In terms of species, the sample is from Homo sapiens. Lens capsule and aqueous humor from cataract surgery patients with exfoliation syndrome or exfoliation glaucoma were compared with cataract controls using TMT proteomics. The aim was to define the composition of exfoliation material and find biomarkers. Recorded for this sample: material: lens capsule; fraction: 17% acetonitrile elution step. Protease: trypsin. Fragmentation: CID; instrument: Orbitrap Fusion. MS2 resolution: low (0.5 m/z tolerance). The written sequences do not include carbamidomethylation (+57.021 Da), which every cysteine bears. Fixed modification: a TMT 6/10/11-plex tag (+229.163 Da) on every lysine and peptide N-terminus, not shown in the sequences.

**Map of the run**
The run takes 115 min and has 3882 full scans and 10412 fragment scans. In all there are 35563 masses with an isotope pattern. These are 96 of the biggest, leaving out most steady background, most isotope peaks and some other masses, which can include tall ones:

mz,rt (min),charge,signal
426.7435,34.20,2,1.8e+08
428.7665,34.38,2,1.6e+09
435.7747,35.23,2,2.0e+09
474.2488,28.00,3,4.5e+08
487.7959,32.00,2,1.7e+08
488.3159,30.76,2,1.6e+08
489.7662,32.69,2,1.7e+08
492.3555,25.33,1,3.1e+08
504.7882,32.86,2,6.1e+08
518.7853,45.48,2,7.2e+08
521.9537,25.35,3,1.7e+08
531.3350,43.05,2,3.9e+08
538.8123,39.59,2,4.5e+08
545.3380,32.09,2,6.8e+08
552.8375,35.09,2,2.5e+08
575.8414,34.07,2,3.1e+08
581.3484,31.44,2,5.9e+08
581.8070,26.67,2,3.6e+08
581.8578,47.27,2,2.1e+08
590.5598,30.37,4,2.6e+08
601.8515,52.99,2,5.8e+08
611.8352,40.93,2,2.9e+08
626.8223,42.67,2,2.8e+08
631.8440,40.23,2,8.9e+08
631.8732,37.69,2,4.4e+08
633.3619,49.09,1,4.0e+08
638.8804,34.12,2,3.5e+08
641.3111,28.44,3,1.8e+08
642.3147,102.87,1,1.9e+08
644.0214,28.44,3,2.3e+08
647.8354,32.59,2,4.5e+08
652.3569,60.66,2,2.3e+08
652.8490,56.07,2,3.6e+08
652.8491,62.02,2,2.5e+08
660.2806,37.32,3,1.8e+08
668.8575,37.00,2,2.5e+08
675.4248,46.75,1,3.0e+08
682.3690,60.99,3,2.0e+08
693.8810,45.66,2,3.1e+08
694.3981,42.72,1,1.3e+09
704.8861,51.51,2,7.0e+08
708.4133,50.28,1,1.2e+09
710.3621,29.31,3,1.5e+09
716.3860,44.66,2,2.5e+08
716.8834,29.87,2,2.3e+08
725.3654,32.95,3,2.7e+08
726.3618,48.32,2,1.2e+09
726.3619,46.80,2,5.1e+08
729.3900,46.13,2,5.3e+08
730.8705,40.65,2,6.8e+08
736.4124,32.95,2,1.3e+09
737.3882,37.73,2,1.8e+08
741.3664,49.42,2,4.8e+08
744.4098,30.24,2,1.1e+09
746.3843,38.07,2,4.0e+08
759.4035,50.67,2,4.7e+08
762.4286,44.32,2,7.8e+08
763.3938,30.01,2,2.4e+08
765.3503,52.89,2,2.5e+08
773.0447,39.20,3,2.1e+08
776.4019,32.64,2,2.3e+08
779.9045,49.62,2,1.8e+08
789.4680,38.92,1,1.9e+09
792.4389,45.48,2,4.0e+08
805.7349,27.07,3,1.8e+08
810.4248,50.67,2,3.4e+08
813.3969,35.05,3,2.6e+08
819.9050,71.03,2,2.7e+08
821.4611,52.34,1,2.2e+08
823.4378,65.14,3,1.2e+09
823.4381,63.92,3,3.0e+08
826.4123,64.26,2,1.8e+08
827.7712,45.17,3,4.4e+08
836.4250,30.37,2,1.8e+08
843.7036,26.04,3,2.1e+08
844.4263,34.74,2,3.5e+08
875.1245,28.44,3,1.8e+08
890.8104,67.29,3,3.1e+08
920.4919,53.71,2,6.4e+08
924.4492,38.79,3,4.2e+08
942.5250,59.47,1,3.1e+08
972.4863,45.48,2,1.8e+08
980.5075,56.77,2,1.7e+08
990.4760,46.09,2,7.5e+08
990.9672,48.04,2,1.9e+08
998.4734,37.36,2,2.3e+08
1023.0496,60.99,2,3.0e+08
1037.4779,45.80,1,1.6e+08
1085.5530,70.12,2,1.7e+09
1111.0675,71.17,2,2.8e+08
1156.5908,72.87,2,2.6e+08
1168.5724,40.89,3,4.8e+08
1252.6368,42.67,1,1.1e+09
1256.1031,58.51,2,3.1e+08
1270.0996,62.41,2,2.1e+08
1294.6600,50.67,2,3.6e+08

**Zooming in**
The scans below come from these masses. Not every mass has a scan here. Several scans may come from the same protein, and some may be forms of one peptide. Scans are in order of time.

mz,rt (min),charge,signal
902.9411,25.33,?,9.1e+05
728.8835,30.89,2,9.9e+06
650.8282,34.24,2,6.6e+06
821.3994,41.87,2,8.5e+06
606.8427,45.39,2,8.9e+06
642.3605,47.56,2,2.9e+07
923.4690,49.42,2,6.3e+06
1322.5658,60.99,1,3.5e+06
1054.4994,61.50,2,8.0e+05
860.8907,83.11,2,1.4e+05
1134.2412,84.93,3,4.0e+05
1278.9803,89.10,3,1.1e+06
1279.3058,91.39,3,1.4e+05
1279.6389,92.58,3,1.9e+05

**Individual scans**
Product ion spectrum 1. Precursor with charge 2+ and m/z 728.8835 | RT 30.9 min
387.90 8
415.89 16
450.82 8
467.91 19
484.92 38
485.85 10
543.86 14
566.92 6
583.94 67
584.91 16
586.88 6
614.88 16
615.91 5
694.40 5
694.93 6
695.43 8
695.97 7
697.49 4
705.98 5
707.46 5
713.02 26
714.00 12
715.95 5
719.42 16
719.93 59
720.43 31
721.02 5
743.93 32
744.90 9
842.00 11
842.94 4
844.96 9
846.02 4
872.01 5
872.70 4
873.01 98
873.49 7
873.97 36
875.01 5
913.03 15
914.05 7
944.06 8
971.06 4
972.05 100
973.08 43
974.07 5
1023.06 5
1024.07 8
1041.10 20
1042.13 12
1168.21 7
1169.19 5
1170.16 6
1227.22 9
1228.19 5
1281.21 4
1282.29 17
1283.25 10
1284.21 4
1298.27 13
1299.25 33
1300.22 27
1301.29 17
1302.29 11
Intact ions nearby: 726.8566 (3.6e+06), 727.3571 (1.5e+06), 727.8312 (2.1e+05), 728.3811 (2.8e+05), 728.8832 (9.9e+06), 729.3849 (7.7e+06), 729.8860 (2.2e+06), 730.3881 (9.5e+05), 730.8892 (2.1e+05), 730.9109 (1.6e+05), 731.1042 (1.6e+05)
Peak assignments: y4 484.92, y5 +V 583.94, y6 +E 713.02, y7 +E 842.00, y8 +A 913.03, y9 +Q 1041.10, y10 +E 1170.16, b2 +GE 415.89, b3 +Q 543.86, b4 +A 614.88, b5 +E 743.93, b6 +E 873.01, b7 +V 972.05, b9 +PV 1168.21, b10 +N 1282.29, y4-NH3 467.91, y5-NH3 566.92, y6-H2O 694.93, y6-NH3 695.97, y9-H2O 1023.06, y9-NH3 1024.07, a4 586.88, a5 715.95, a7 944.06, a2 or y3 387.90, precursor-H2O^2+ 719.93, precursor-NH3^2+ 720.43, y4 isotope 485.85, y5 isotope 584.91, b4 isotope 615.91, y6 isotope 714.00, b5 isotope 744.90, y7 isotope 842.94, y8 isotope 914.05, b7 isotope 973.08, y9 isotope 1042.13, b9 isotope 1169.19, b10 isotope 1283.25
Candidate peptides:
1. GEQAEEVPVNR, 99%
Protein: Serine protease 56 (PRSS56, P0CW18)

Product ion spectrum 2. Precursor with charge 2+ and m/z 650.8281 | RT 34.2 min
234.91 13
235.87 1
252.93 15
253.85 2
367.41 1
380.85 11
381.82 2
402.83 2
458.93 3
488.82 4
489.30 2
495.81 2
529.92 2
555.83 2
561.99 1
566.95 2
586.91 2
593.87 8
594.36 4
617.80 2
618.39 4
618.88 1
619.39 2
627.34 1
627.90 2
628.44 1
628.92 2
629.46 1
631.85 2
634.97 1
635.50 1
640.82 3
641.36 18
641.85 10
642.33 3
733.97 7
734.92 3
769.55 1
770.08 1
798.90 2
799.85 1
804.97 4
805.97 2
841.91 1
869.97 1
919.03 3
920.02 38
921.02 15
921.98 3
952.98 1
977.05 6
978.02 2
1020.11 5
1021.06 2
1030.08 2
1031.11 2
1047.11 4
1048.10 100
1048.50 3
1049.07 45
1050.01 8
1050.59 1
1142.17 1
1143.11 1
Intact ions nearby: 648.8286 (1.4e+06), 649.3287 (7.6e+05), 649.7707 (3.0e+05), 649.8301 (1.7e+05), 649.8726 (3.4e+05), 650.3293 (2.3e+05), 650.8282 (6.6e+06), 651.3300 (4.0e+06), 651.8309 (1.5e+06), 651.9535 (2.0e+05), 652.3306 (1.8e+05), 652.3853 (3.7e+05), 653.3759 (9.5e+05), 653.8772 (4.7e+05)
Peak assignments: y2 +PH 252.93, y4 +GA 380.85, y5 +D 495.81, y6 +A 566.95, b2 +TQ 458.93, b5 +AGF 733.97, b6 +A 804.97, b7 +D 920.02, b8 +G 977.05, b9 +A 1048.10, y2-H2O 234.91, b9-H2O 1030.08, a9 1020.11, precursor-H2O^2+ 641.36, y4 isotope 381.82, b5 isotope 734.92, b6 isotope 805.97, b7 isotope 921.02, b8 isotope 978.02
Candidate peptides:
1. TQAGFADGAPH, 98%
Protein: Laminin subunit alpha-5 (LAMA5, O15230)

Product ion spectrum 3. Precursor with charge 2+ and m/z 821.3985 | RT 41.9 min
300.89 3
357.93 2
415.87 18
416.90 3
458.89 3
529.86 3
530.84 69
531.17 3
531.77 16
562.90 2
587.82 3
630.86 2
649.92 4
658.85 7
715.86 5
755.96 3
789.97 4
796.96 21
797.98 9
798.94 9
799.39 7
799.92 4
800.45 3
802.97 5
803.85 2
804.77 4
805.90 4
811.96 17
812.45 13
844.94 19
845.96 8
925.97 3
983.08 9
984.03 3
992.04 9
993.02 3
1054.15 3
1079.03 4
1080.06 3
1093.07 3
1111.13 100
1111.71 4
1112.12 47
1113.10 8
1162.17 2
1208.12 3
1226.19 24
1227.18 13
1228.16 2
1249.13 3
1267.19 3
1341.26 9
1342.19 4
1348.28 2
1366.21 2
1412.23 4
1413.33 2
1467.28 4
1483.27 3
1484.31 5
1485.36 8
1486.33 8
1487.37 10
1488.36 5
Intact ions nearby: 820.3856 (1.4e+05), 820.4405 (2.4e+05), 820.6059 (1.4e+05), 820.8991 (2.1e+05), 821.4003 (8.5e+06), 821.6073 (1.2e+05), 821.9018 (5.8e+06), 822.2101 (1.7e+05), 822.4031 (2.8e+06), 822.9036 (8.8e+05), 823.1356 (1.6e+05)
Peak assignments: y5 562.90, y6 +S 649.92, y7 +F 796.96, y9 +GE 983.08, y10 +A 1054.15, y11 +G 1111.13, y12 +D 1226.19, y13 +D 1341.26, b1 +A 300.89, b2 +D 415.87, b3 +D 530.84, b4 +G 587.82, b5 +A 658.85, b6 +G 715.86, b7 +E 844.94, b8 +F 992.04, b9 +S 1079.03, b11 +TS 1267.19, b12 +V 1366.21, b13 +T 1467.28, y3-NH3 357.93, y11-H2O 1093.07, y12-H2O 1208.12, b10-H2O 1162.17, b11-H2O 1249.13, b12-H2O 1348.28, a5 630.86, precursor-H2O^2+ 811.96, b2 isotope 416.90, y7 isotope 797.98, b7 isotope 845.96, y9 isotope 984.03, b8 isotope 993.02, b9 isotope 1080.06, y12 isotope 1227.18, y13 isotope 1342.19
Candidate peptides:
1. ADDGAGEFSTSVTR, 99%
Protein: Laminin subunit alpha-5 (LAMA5, O15230)

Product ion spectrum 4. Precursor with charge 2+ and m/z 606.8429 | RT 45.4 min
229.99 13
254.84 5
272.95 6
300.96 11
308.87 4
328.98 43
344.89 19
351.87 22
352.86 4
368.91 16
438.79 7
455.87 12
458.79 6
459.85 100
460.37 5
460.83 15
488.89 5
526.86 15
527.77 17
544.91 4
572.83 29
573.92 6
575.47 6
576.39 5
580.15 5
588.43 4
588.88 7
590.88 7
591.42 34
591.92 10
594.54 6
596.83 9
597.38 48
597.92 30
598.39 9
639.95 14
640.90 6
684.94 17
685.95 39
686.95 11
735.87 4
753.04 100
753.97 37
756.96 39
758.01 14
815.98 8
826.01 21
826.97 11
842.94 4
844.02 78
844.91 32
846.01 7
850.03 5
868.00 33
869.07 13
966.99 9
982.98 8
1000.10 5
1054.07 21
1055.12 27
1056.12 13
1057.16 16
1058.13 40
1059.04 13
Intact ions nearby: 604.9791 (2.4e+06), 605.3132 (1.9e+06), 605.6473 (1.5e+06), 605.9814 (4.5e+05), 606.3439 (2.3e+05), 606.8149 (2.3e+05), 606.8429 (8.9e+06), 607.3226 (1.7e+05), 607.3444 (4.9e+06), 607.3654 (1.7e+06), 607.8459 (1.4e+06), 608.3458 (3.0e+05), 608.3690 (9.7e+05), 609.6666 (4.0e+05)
Peak assignments: y3 +PPR 368.91, y4 +S 455.87, y5 +A 526.86, y6 +L 639.95, y7 +I 753.04, y8 +D 868.00, b1 +D 344.89, b2 +D 459.85, b3 +I 572.83, b4 +L 685.95, b5 +A 756.96, b6 +S 844.02, y3-NH3 351.87, y4-NH3 438.79, y8-H2O 850.03, b6-H2O 826.01, a3 544.91, a6 815.98, precursor-H2O^2+ 597.38, y3-NH3 isotope 352.86, b3 isotope 573.92, y6 isotope 640.90, b4 isotope 686.95, y7 isotope 753.97, b5 isotope 758.01, b6-H2O isotope 826.97, b6 isotope 844.91, y8 isotope 869.07
Candidate peptides:
1. DDILASPPR, 98%
Protein: Collagen alpha-1(XVIII) chain (COL18A1, P39060)

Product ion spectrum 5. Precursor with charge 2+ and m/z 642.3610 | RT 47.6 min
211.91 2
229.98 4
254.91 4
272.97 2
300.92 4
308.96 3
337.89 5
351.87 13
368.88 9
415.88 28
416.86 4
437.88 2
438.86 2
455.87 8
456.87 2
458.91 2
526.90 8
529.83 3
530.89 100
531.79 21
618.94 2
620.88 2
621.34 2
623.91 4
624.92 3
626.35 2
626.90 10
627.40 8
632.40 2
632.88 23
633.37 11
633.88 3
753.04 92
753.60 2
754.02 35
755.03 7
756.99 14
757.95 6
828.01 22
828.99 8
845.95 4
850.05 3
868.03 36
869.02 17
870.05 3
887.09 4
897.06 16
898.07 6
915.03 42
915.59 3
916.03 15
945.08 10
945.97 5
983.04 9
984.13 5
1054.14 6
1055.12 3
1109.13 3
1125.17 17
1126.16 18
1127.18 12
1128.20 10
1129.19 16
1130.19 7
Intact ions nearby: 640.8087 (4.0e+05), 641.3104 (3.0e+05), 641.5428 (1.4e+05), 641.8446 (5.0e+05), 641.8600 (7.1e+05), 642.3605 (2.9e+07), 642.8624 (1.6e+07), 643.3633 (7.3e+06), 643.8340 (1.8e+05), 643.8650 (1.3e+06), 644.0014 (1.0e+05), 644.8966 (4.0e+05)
Against scan 4, this peptide measures about 71.04 Da heavier. The peaks in common include scan 4's y3, y4, y5, y7 and y8. Shifted by that mass: scan 4's b1 to 415.88 (b2 here), b2 to 530.89 (b3 here), b4 to 756.99 (b5 here), b5 to 828.01 (b6 here), b6 to 915.03 (b7 here).
Peak assignments: y3 +PPR 368.88, y4 +S 455.87, y5 +A 526.90, y7 +IL 753.04, y8 +D 868.03, y9 +D 983.04, b1 +A 300.92, b2 +D 415.88, b3 +D 530.89, b5 +IL 756.99, b6 +A 828.01, b7 +S 915.03, b9 +PP 1109.13, y3-NH3 351.87, y4-H2O 437.88, y4-NH3 438.86, y8-H2O 850.05, b4-NH3 626.90, b7-H2O 897.06, a1 272.97, a7 887.09, precursor-H2O^2+ 632.88, b2 isotope 416.86, y4 isotope 456.87, b3 isotope 531.79, b5 isotope 757.95, b6 isotope 828.99, y8 isotope 869.02, b7-H2O isotope 898.07
Candidate peptides:
1. ADDILASPPR, 95%
Protein: Collagen alpha-1(XVIII) chain (COL18A1, P39060)

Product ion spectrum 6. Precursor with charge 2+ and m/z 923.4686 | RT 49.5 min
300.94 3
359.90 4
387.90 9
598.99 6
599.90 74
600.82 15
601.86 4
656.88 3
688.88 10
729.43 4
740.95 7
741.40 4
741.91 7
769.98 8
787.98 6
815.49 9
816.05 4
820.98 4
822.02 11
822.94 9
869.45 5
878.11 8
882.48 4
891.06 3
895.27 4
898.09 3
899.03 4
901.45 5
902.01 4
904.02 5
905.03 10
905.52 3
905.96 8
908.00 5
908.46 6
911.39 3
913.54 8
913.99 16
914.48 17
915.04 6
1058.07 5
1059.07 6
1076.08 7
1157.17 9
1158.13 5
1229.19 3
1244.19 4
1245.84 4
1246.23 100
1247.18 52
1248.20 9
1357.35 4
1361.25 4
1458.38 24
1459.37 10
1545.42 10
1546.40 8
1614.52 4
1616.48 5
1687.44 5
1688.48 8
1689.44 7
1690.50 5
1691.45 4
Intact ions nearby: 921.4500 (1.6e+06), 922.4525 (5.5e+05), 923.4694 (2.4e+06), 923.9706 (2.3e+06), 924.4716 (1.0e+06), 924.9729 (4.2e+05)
Peak assignments: y6 688.88, y7 +V 787.98, y9 +CQ 1076.08, y11 +GL 1246.23, y12 +D 1361.25, y13 +P 1458.38, y14 +S 1545.42, b1 +A 300.94, b2 +S 387.90, b4 +PD 599.90, b5 +G 656.88, b9 1157.17, b10 +S 1244.19, b11 +L 1357.35, b13 +Q[Deamidated]Q 1614.52, y8-H2O 898.09, y8-NH3 899.03, y9-NH3 1059.07, y11-NH3 1229.19, a7 902.01, precursor-H2O^2+ 913.99, b4 isotope 600.82, b9 isotope 1158.13, y11 isotope 1247.18, y13 isotope 1459.37, y14 isotope 1546.40
Candidate peptides:
1. ASPDGLCQVSLQ[Deamidated]QGR, 60%
2. ASPDGLCQVSLQQ[Deamidated]GR, 35%
Protein: Laminin subunit alpha-5 (LAMA5, O15230)

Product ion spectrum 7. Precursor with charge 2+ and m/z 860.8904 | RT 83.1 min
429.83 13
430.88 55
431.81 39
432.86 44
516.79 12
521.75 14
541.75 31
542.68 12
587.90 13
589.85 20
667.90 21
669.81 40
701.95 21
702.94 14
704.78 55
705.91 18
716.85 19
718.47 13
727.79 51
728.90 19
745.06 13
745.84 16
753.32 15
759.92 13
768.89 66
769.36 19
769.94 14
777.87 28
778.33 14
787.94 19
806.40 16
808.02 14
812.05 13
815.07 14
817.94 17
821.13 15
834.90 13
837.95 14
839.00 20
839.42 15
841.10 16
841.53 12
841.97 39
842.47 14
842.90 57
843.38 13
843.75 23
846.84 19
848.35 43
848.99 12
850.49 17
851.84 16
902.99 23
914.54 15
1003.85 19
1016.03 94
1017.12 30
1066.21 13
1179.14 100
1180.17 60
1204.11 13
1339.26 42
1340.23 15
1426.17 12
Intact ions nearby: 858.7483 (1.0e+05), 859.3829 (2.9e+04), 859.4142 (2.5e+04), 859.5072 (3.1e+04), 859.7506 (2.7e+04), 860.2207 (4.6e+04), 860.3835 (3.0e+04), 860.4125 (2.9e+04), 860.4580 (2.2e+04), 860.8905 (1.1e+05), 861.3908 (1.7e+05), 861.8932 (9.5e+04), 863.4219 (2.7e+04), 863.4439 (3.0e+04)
Peak assignments: y4 541.75, y5 +Y 704.78, y6 +L 817.94, y10 1204.11, b3 +TWA 587.90, b5 +EA 787.94, b6 +D 902.99, b7 +L 1016.03, b8 +Y 1179.14, b9 +C 1339.26, b10 +S 1426.17, a5 759.92, precursor-H2O^2+ 851.84, y4 isotope 542.68, y5 isotope 705.91, b7 isotope 1017.12, b8 isotope 1180.17, b9 isotope 1340.23
Candidate peptides:
1. TWAEADLYCSEF, 95%
Protein: C-type lectin domain family 19 member A (CLEC19A, Q6UXS0)

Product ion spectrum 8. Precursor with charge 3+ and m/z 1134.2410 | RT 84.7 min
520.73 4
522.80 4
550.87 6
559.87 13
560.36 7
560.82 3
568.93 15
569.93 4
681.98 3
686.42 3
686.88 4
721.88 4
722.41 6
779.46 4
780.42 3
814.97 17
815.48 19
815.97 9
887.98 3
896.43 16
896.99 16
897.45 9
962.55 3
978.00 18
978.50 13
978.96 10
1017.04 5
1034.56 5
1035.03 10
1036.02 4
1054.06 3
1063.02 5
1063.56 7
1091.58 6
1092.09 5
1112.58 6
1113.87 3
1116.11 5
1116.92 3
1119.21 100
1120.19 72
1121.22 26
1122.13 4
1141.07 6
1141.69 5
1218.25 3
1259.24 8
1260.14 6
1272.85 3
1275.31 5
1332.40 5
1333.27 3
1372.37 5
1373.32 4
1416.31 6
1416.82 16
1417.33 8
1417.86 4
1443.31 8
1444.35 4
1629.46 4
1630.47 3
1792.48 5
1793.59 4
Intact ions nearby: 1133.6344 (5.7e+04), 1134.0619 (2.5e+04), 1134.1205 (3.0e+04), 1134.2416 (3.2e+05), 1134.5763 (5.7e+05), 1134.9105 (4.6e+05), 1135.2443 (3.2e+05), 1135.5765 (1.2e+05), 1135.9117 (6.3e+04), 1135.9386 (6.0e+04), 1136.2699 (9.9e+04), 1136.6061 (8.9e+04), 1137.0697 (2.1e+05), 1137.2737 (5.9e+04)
Peak assignments: y5 568.93, y6 +L 681.98, y10 1119.21, y10^2+ 559.87, y11 +V 1218.25, y12 +G 1275.31, y13 +G 1332.40, b7 1017.04, b9 +LE 1259.24, b10 +L 1372.37, b11 +A 1443.31, b13 +DA 1629.46, b13^2+ 814.97, b14 +Y 1792.48, b14^2+ 896.43, b15^2+ +Y 978.00, b16^2+ +L 1035.03, b24^2+ 1416.82, y5 isotope 569.93, y10 isotope 1120.19, b9 isotope 1260.14, y13 isotope 1333.27, b10 isotope 1373.32, b11 isotope 1444.35, b13 isotope 1630.47, b14 isotope 1793.59
Candidate peptides:
1. SVEQDNDLELADAYYLGGVPPDQLPPSLR, 90%
Protein: Laminin subunit alpha-5 (LAMA5, O15230)

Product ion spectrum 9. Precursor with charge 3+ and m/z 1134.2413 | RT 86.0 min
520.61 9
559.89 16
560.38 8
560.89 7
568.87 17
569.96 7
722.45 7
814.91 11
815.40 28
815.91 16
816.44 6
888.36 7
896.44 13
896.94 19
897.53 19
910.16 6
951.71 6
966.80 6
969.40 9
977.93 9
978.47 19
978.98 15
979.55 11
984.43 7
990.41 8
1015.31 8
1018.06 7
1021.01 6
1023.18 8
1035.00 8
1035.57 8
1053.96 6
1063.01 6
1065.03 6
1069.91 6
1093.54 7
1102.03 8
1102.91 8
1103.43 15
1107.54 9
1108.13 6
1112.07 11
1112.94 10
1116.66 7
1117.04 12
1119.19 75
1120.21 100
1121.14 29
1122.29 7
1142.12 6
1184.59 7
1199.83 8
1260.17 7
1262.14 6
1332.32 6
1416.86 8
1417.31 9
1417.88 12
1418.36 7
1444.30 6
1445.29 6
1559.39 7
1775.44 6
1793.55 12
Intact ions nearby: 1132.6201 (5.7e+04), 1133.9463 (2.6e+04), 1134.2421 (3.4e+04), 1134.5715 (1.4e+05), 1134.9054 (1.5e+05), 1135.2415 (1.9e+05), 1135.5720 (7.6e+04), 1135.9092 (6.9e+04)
Same precursor as scan 8. Shared peaks include scan 8's b13^2+, b15^2+, b16^2+, b24^2+ and y10.
Peak assignments: y10 1119.19, y10^2+ 560.38, y19^2+ 1015.31, b13^2+ 815.40, b14^2+ +Y 896.94, b15^2+ +Y 978.47, b16^2+ +L 1035.00, b24^2+ 1416.86, b15-H2O^2+ 969.40
Candidate peptides:
1. SVEQDNDLELADAYYLGGVPPDQLPPSLR, 60%
Protein: Laminin subunit alpha-5 (LAMA5, O15230), if the peptide is right

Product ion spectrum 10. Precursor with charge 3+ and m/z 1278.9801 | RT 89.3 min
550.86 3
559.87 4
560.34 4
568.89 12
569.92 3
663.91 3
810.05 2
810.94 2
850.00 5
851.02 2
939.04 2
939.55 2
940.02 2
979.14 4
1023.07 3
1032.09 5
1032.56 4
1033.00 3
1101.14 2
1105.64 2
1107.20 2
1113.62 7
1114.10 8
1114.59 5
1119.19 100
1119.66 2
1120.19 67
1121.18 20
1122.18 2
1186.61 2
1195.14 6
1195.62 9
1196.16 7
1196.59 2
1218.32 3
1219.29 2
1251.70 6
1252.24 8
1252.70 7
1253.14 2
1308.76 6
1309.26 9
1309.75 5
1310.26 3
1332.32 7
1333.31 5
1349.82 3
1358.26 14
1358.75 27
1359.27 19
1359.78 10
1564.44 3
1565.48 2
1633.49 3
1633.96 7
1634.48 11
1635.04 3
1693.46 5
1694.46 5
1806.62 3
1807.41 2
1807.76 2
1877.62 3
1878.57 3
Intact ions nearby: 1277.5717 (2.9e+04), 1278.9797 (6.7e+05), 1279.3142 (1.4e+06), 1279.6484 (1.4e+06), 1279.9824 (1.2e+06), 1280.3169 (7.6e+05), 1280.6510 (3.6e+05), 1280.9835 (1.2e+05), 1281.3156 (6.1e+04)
Compared with scan 8, this peptide measures about 434.22 Da heavier. Shared peaks include scan 8's y5, y10, y11 and y13. Moved by the same mass, divided by the ion's charge: that scan's b9 to 1693.46 (b13 here), b10 to 1806.62 (b14 here), b11 to 1877.62 (b15 here), b16^2+ to 1252.24 (b20^2+ here), b24^2+ to 1633.49 (b28^2+ here).
Peak assignments: y5 568.89, y7 +QL 810.05, y10 +PPD 1119.19, y11 +V 1218.32, y13 +GG 1332.32, b6 850.00, b8 +EQ 1107.20, b12 1564.44, b13 +E 1693.46, b14 +L 1806.62, b15 +A 1877.62, b19^2+ 1195.62, b20^2+ +L 1252.24, b22^2+ +GG 1309.26, b23^2+ +V 1358.75, b28^2+ 1633.49, y5 isotope 569.92, b6 isotope 851.02, y11 isotope 1219.29, y13 isotope 1333.31, b12 isotope 1565.48, b13 isotope 1694.46, b15 isotope 1878.57
Candidate peptides:
1. ATVYSVEQDNDLELADAYYLGGVPPDQLPPSLR, 90%
Protein: Laminin subunit alpha-5 (LAMA5, O15230)

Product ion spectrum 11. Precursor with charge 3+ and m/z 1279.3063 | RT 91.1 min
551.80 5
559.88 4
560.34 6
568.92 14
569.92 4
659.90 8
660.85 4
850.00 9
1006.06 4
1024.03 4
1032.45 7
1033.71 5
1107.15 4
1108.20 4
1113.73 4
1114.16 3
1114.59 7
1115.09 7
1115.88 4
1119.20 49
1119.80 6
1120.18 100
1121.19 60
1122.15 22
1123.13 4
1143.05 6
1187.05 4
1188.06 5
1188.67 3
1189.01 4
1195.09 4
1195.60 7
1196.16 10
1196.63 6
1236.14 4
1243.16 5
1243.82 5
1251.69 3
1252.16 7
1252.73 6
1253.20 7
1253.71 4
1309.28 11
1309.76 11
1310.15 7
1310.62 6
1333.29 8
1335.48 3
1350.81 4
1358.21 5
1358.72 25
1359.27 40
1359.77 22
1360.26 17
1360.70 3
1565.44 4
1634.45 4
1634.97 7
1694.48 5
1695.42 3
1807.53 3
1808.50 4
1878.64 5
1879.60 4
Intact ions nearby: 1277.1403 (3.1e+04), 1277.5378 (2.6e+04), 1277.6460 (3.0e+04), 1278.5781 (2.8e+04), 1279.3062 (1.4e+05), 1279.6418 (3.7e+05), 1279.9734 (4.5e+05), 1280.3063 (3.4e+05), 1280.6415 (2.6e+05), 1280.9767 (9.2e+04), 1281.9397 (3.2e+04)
Peak assignments: y5 568.92, y10 1120.18, y13 +GGV 1333.29, b6 850.00, b8 +EQ 1107.15, b18^2+ 1113.73, b22^2+ 1309.28, b23^2+ +V 1358.72, y5 isotope 569.92, b8 isotope 1108.20, y10 isotope 1121.19
Candidate peptides:
1. ATVYSVEQDNDLELADAYYLGGVPPDQ[Deamidated]LPPSLR, 40%
2. ATVYSVEQDN[Deamidated]DLELADAYYLGGVPPDQLPPSLR, 5%
Protein: Laminin subunit alpha-5 (LAMA5, O15230), if the peptide is right

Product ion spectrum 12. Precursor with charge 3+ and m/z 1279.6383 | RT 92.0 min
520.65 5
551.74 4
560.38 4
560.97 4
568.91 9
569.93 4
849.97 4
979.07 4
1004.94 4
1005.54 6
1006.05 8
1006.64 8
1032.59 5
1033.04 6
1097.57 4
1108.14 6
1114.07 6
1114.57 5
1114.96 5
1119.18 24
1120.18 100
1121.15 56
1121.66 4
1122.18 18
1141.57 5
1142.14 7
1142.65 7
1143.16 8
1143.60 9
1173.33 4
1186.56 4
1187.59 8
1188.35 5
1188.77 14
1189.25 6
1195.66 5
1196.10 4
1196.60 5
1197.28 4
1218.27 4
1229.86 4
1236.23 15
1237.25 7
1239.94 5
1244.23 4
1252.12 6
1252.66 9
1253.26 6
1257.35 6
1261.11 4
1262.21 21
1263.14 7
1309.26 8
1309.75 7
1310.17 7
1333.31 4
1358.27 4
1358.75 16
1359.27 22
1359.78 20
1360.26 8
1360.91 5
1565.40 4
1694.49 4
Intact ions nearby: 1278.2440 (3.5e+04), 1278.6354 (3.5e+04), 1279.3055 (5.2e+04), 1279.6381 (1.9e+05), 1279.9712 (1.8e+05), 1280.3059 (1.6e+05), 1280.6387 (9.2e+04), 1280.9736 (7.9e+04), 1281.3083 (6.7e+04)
Peak assignments: y10 1120.18, b17^2+ 1033.04, b18^2+ +Y 1114.57, b19^2+ +Y 1196.10, b20^2+ +L 1252.66, b23^2+ +GGV 1359.27, y9-H2O 1005.54, y10 isotope 1121.15
Candidate peptides:
1. ATVYSVEQDN[Deamidated]DLELADAYYLGGVPPDQ[Deamidated]LPPSLR, 25%
2. ATVYSVEQ[Deamidated]DNDLELADAYYLGGVPPDQ[Deamidated]LPPSLR, 20%
3. ATVYSVEQDN[Deamidated]DLELADAYYLGGVPPDQLPPSLR picked at isotope +1, 5%
Protein: Laminin subunit alpha-5 (LAMA5, O15230), if the peptide is right

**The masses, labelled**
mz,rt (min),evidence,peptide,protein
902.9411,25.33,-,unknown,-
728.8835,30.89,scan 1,GEQAEEVPVNR,PRSS56
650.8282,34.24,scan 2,TQAGFADGAPH,LAMA5
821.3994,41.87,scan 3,ADDGAGEFSTSVTR,LAMA5
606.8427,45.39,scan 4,DDILASPPR,COL18A1
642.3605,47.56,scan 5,ADDILASPPR,COL18A1
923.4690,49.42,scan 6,ASPDGLCQVSLQ[Deamidated]QGR (site uncertain),LAMA5
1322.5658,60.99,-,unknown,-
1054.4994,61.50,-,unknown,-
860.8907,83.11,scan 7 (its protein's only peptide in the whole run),TWAEADLYCSEF,CLEC19A (rests on one peptide)
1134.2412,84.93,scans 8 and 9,SVEQDNDLELADAYYLGGVPPDQLPPSLR,LAMA5
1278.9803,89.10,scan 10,ATVYSVEQDNDLELADAYYLGGVPPDQLPPSLR,LAMA5
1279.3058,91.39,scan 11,ATVYSVEQDNDLELADAYYLGGVPPDQ[Deamidated]LPPSLR (only a guess),"LAMA5, if the peptide is right"
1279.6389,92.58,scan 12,ATVYSVEQDN[Deamidated]DLELADAYYLGGVPPDQ[Deamidated]LPPSLR (only a guess),"LAMA5, if the peptide is right"

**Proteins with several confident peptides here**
- Scans 2, 3, 6, 8 and 10: 5 peptides of Laminin subunit alpha-5 (LAMA5, O15230). These scans cover residues 3046-3078, 3166-3180, 3192-3202 and 3583-3596 of its 3695 residues. Scans 9, 11 and 12 may belong here too.
- Scans 4 and 5: 2 peptides of Collagen alpha-1(XVIII) chain (COL18A1, P39060). These scans cover residues 1533-1542 of its 1754 residues.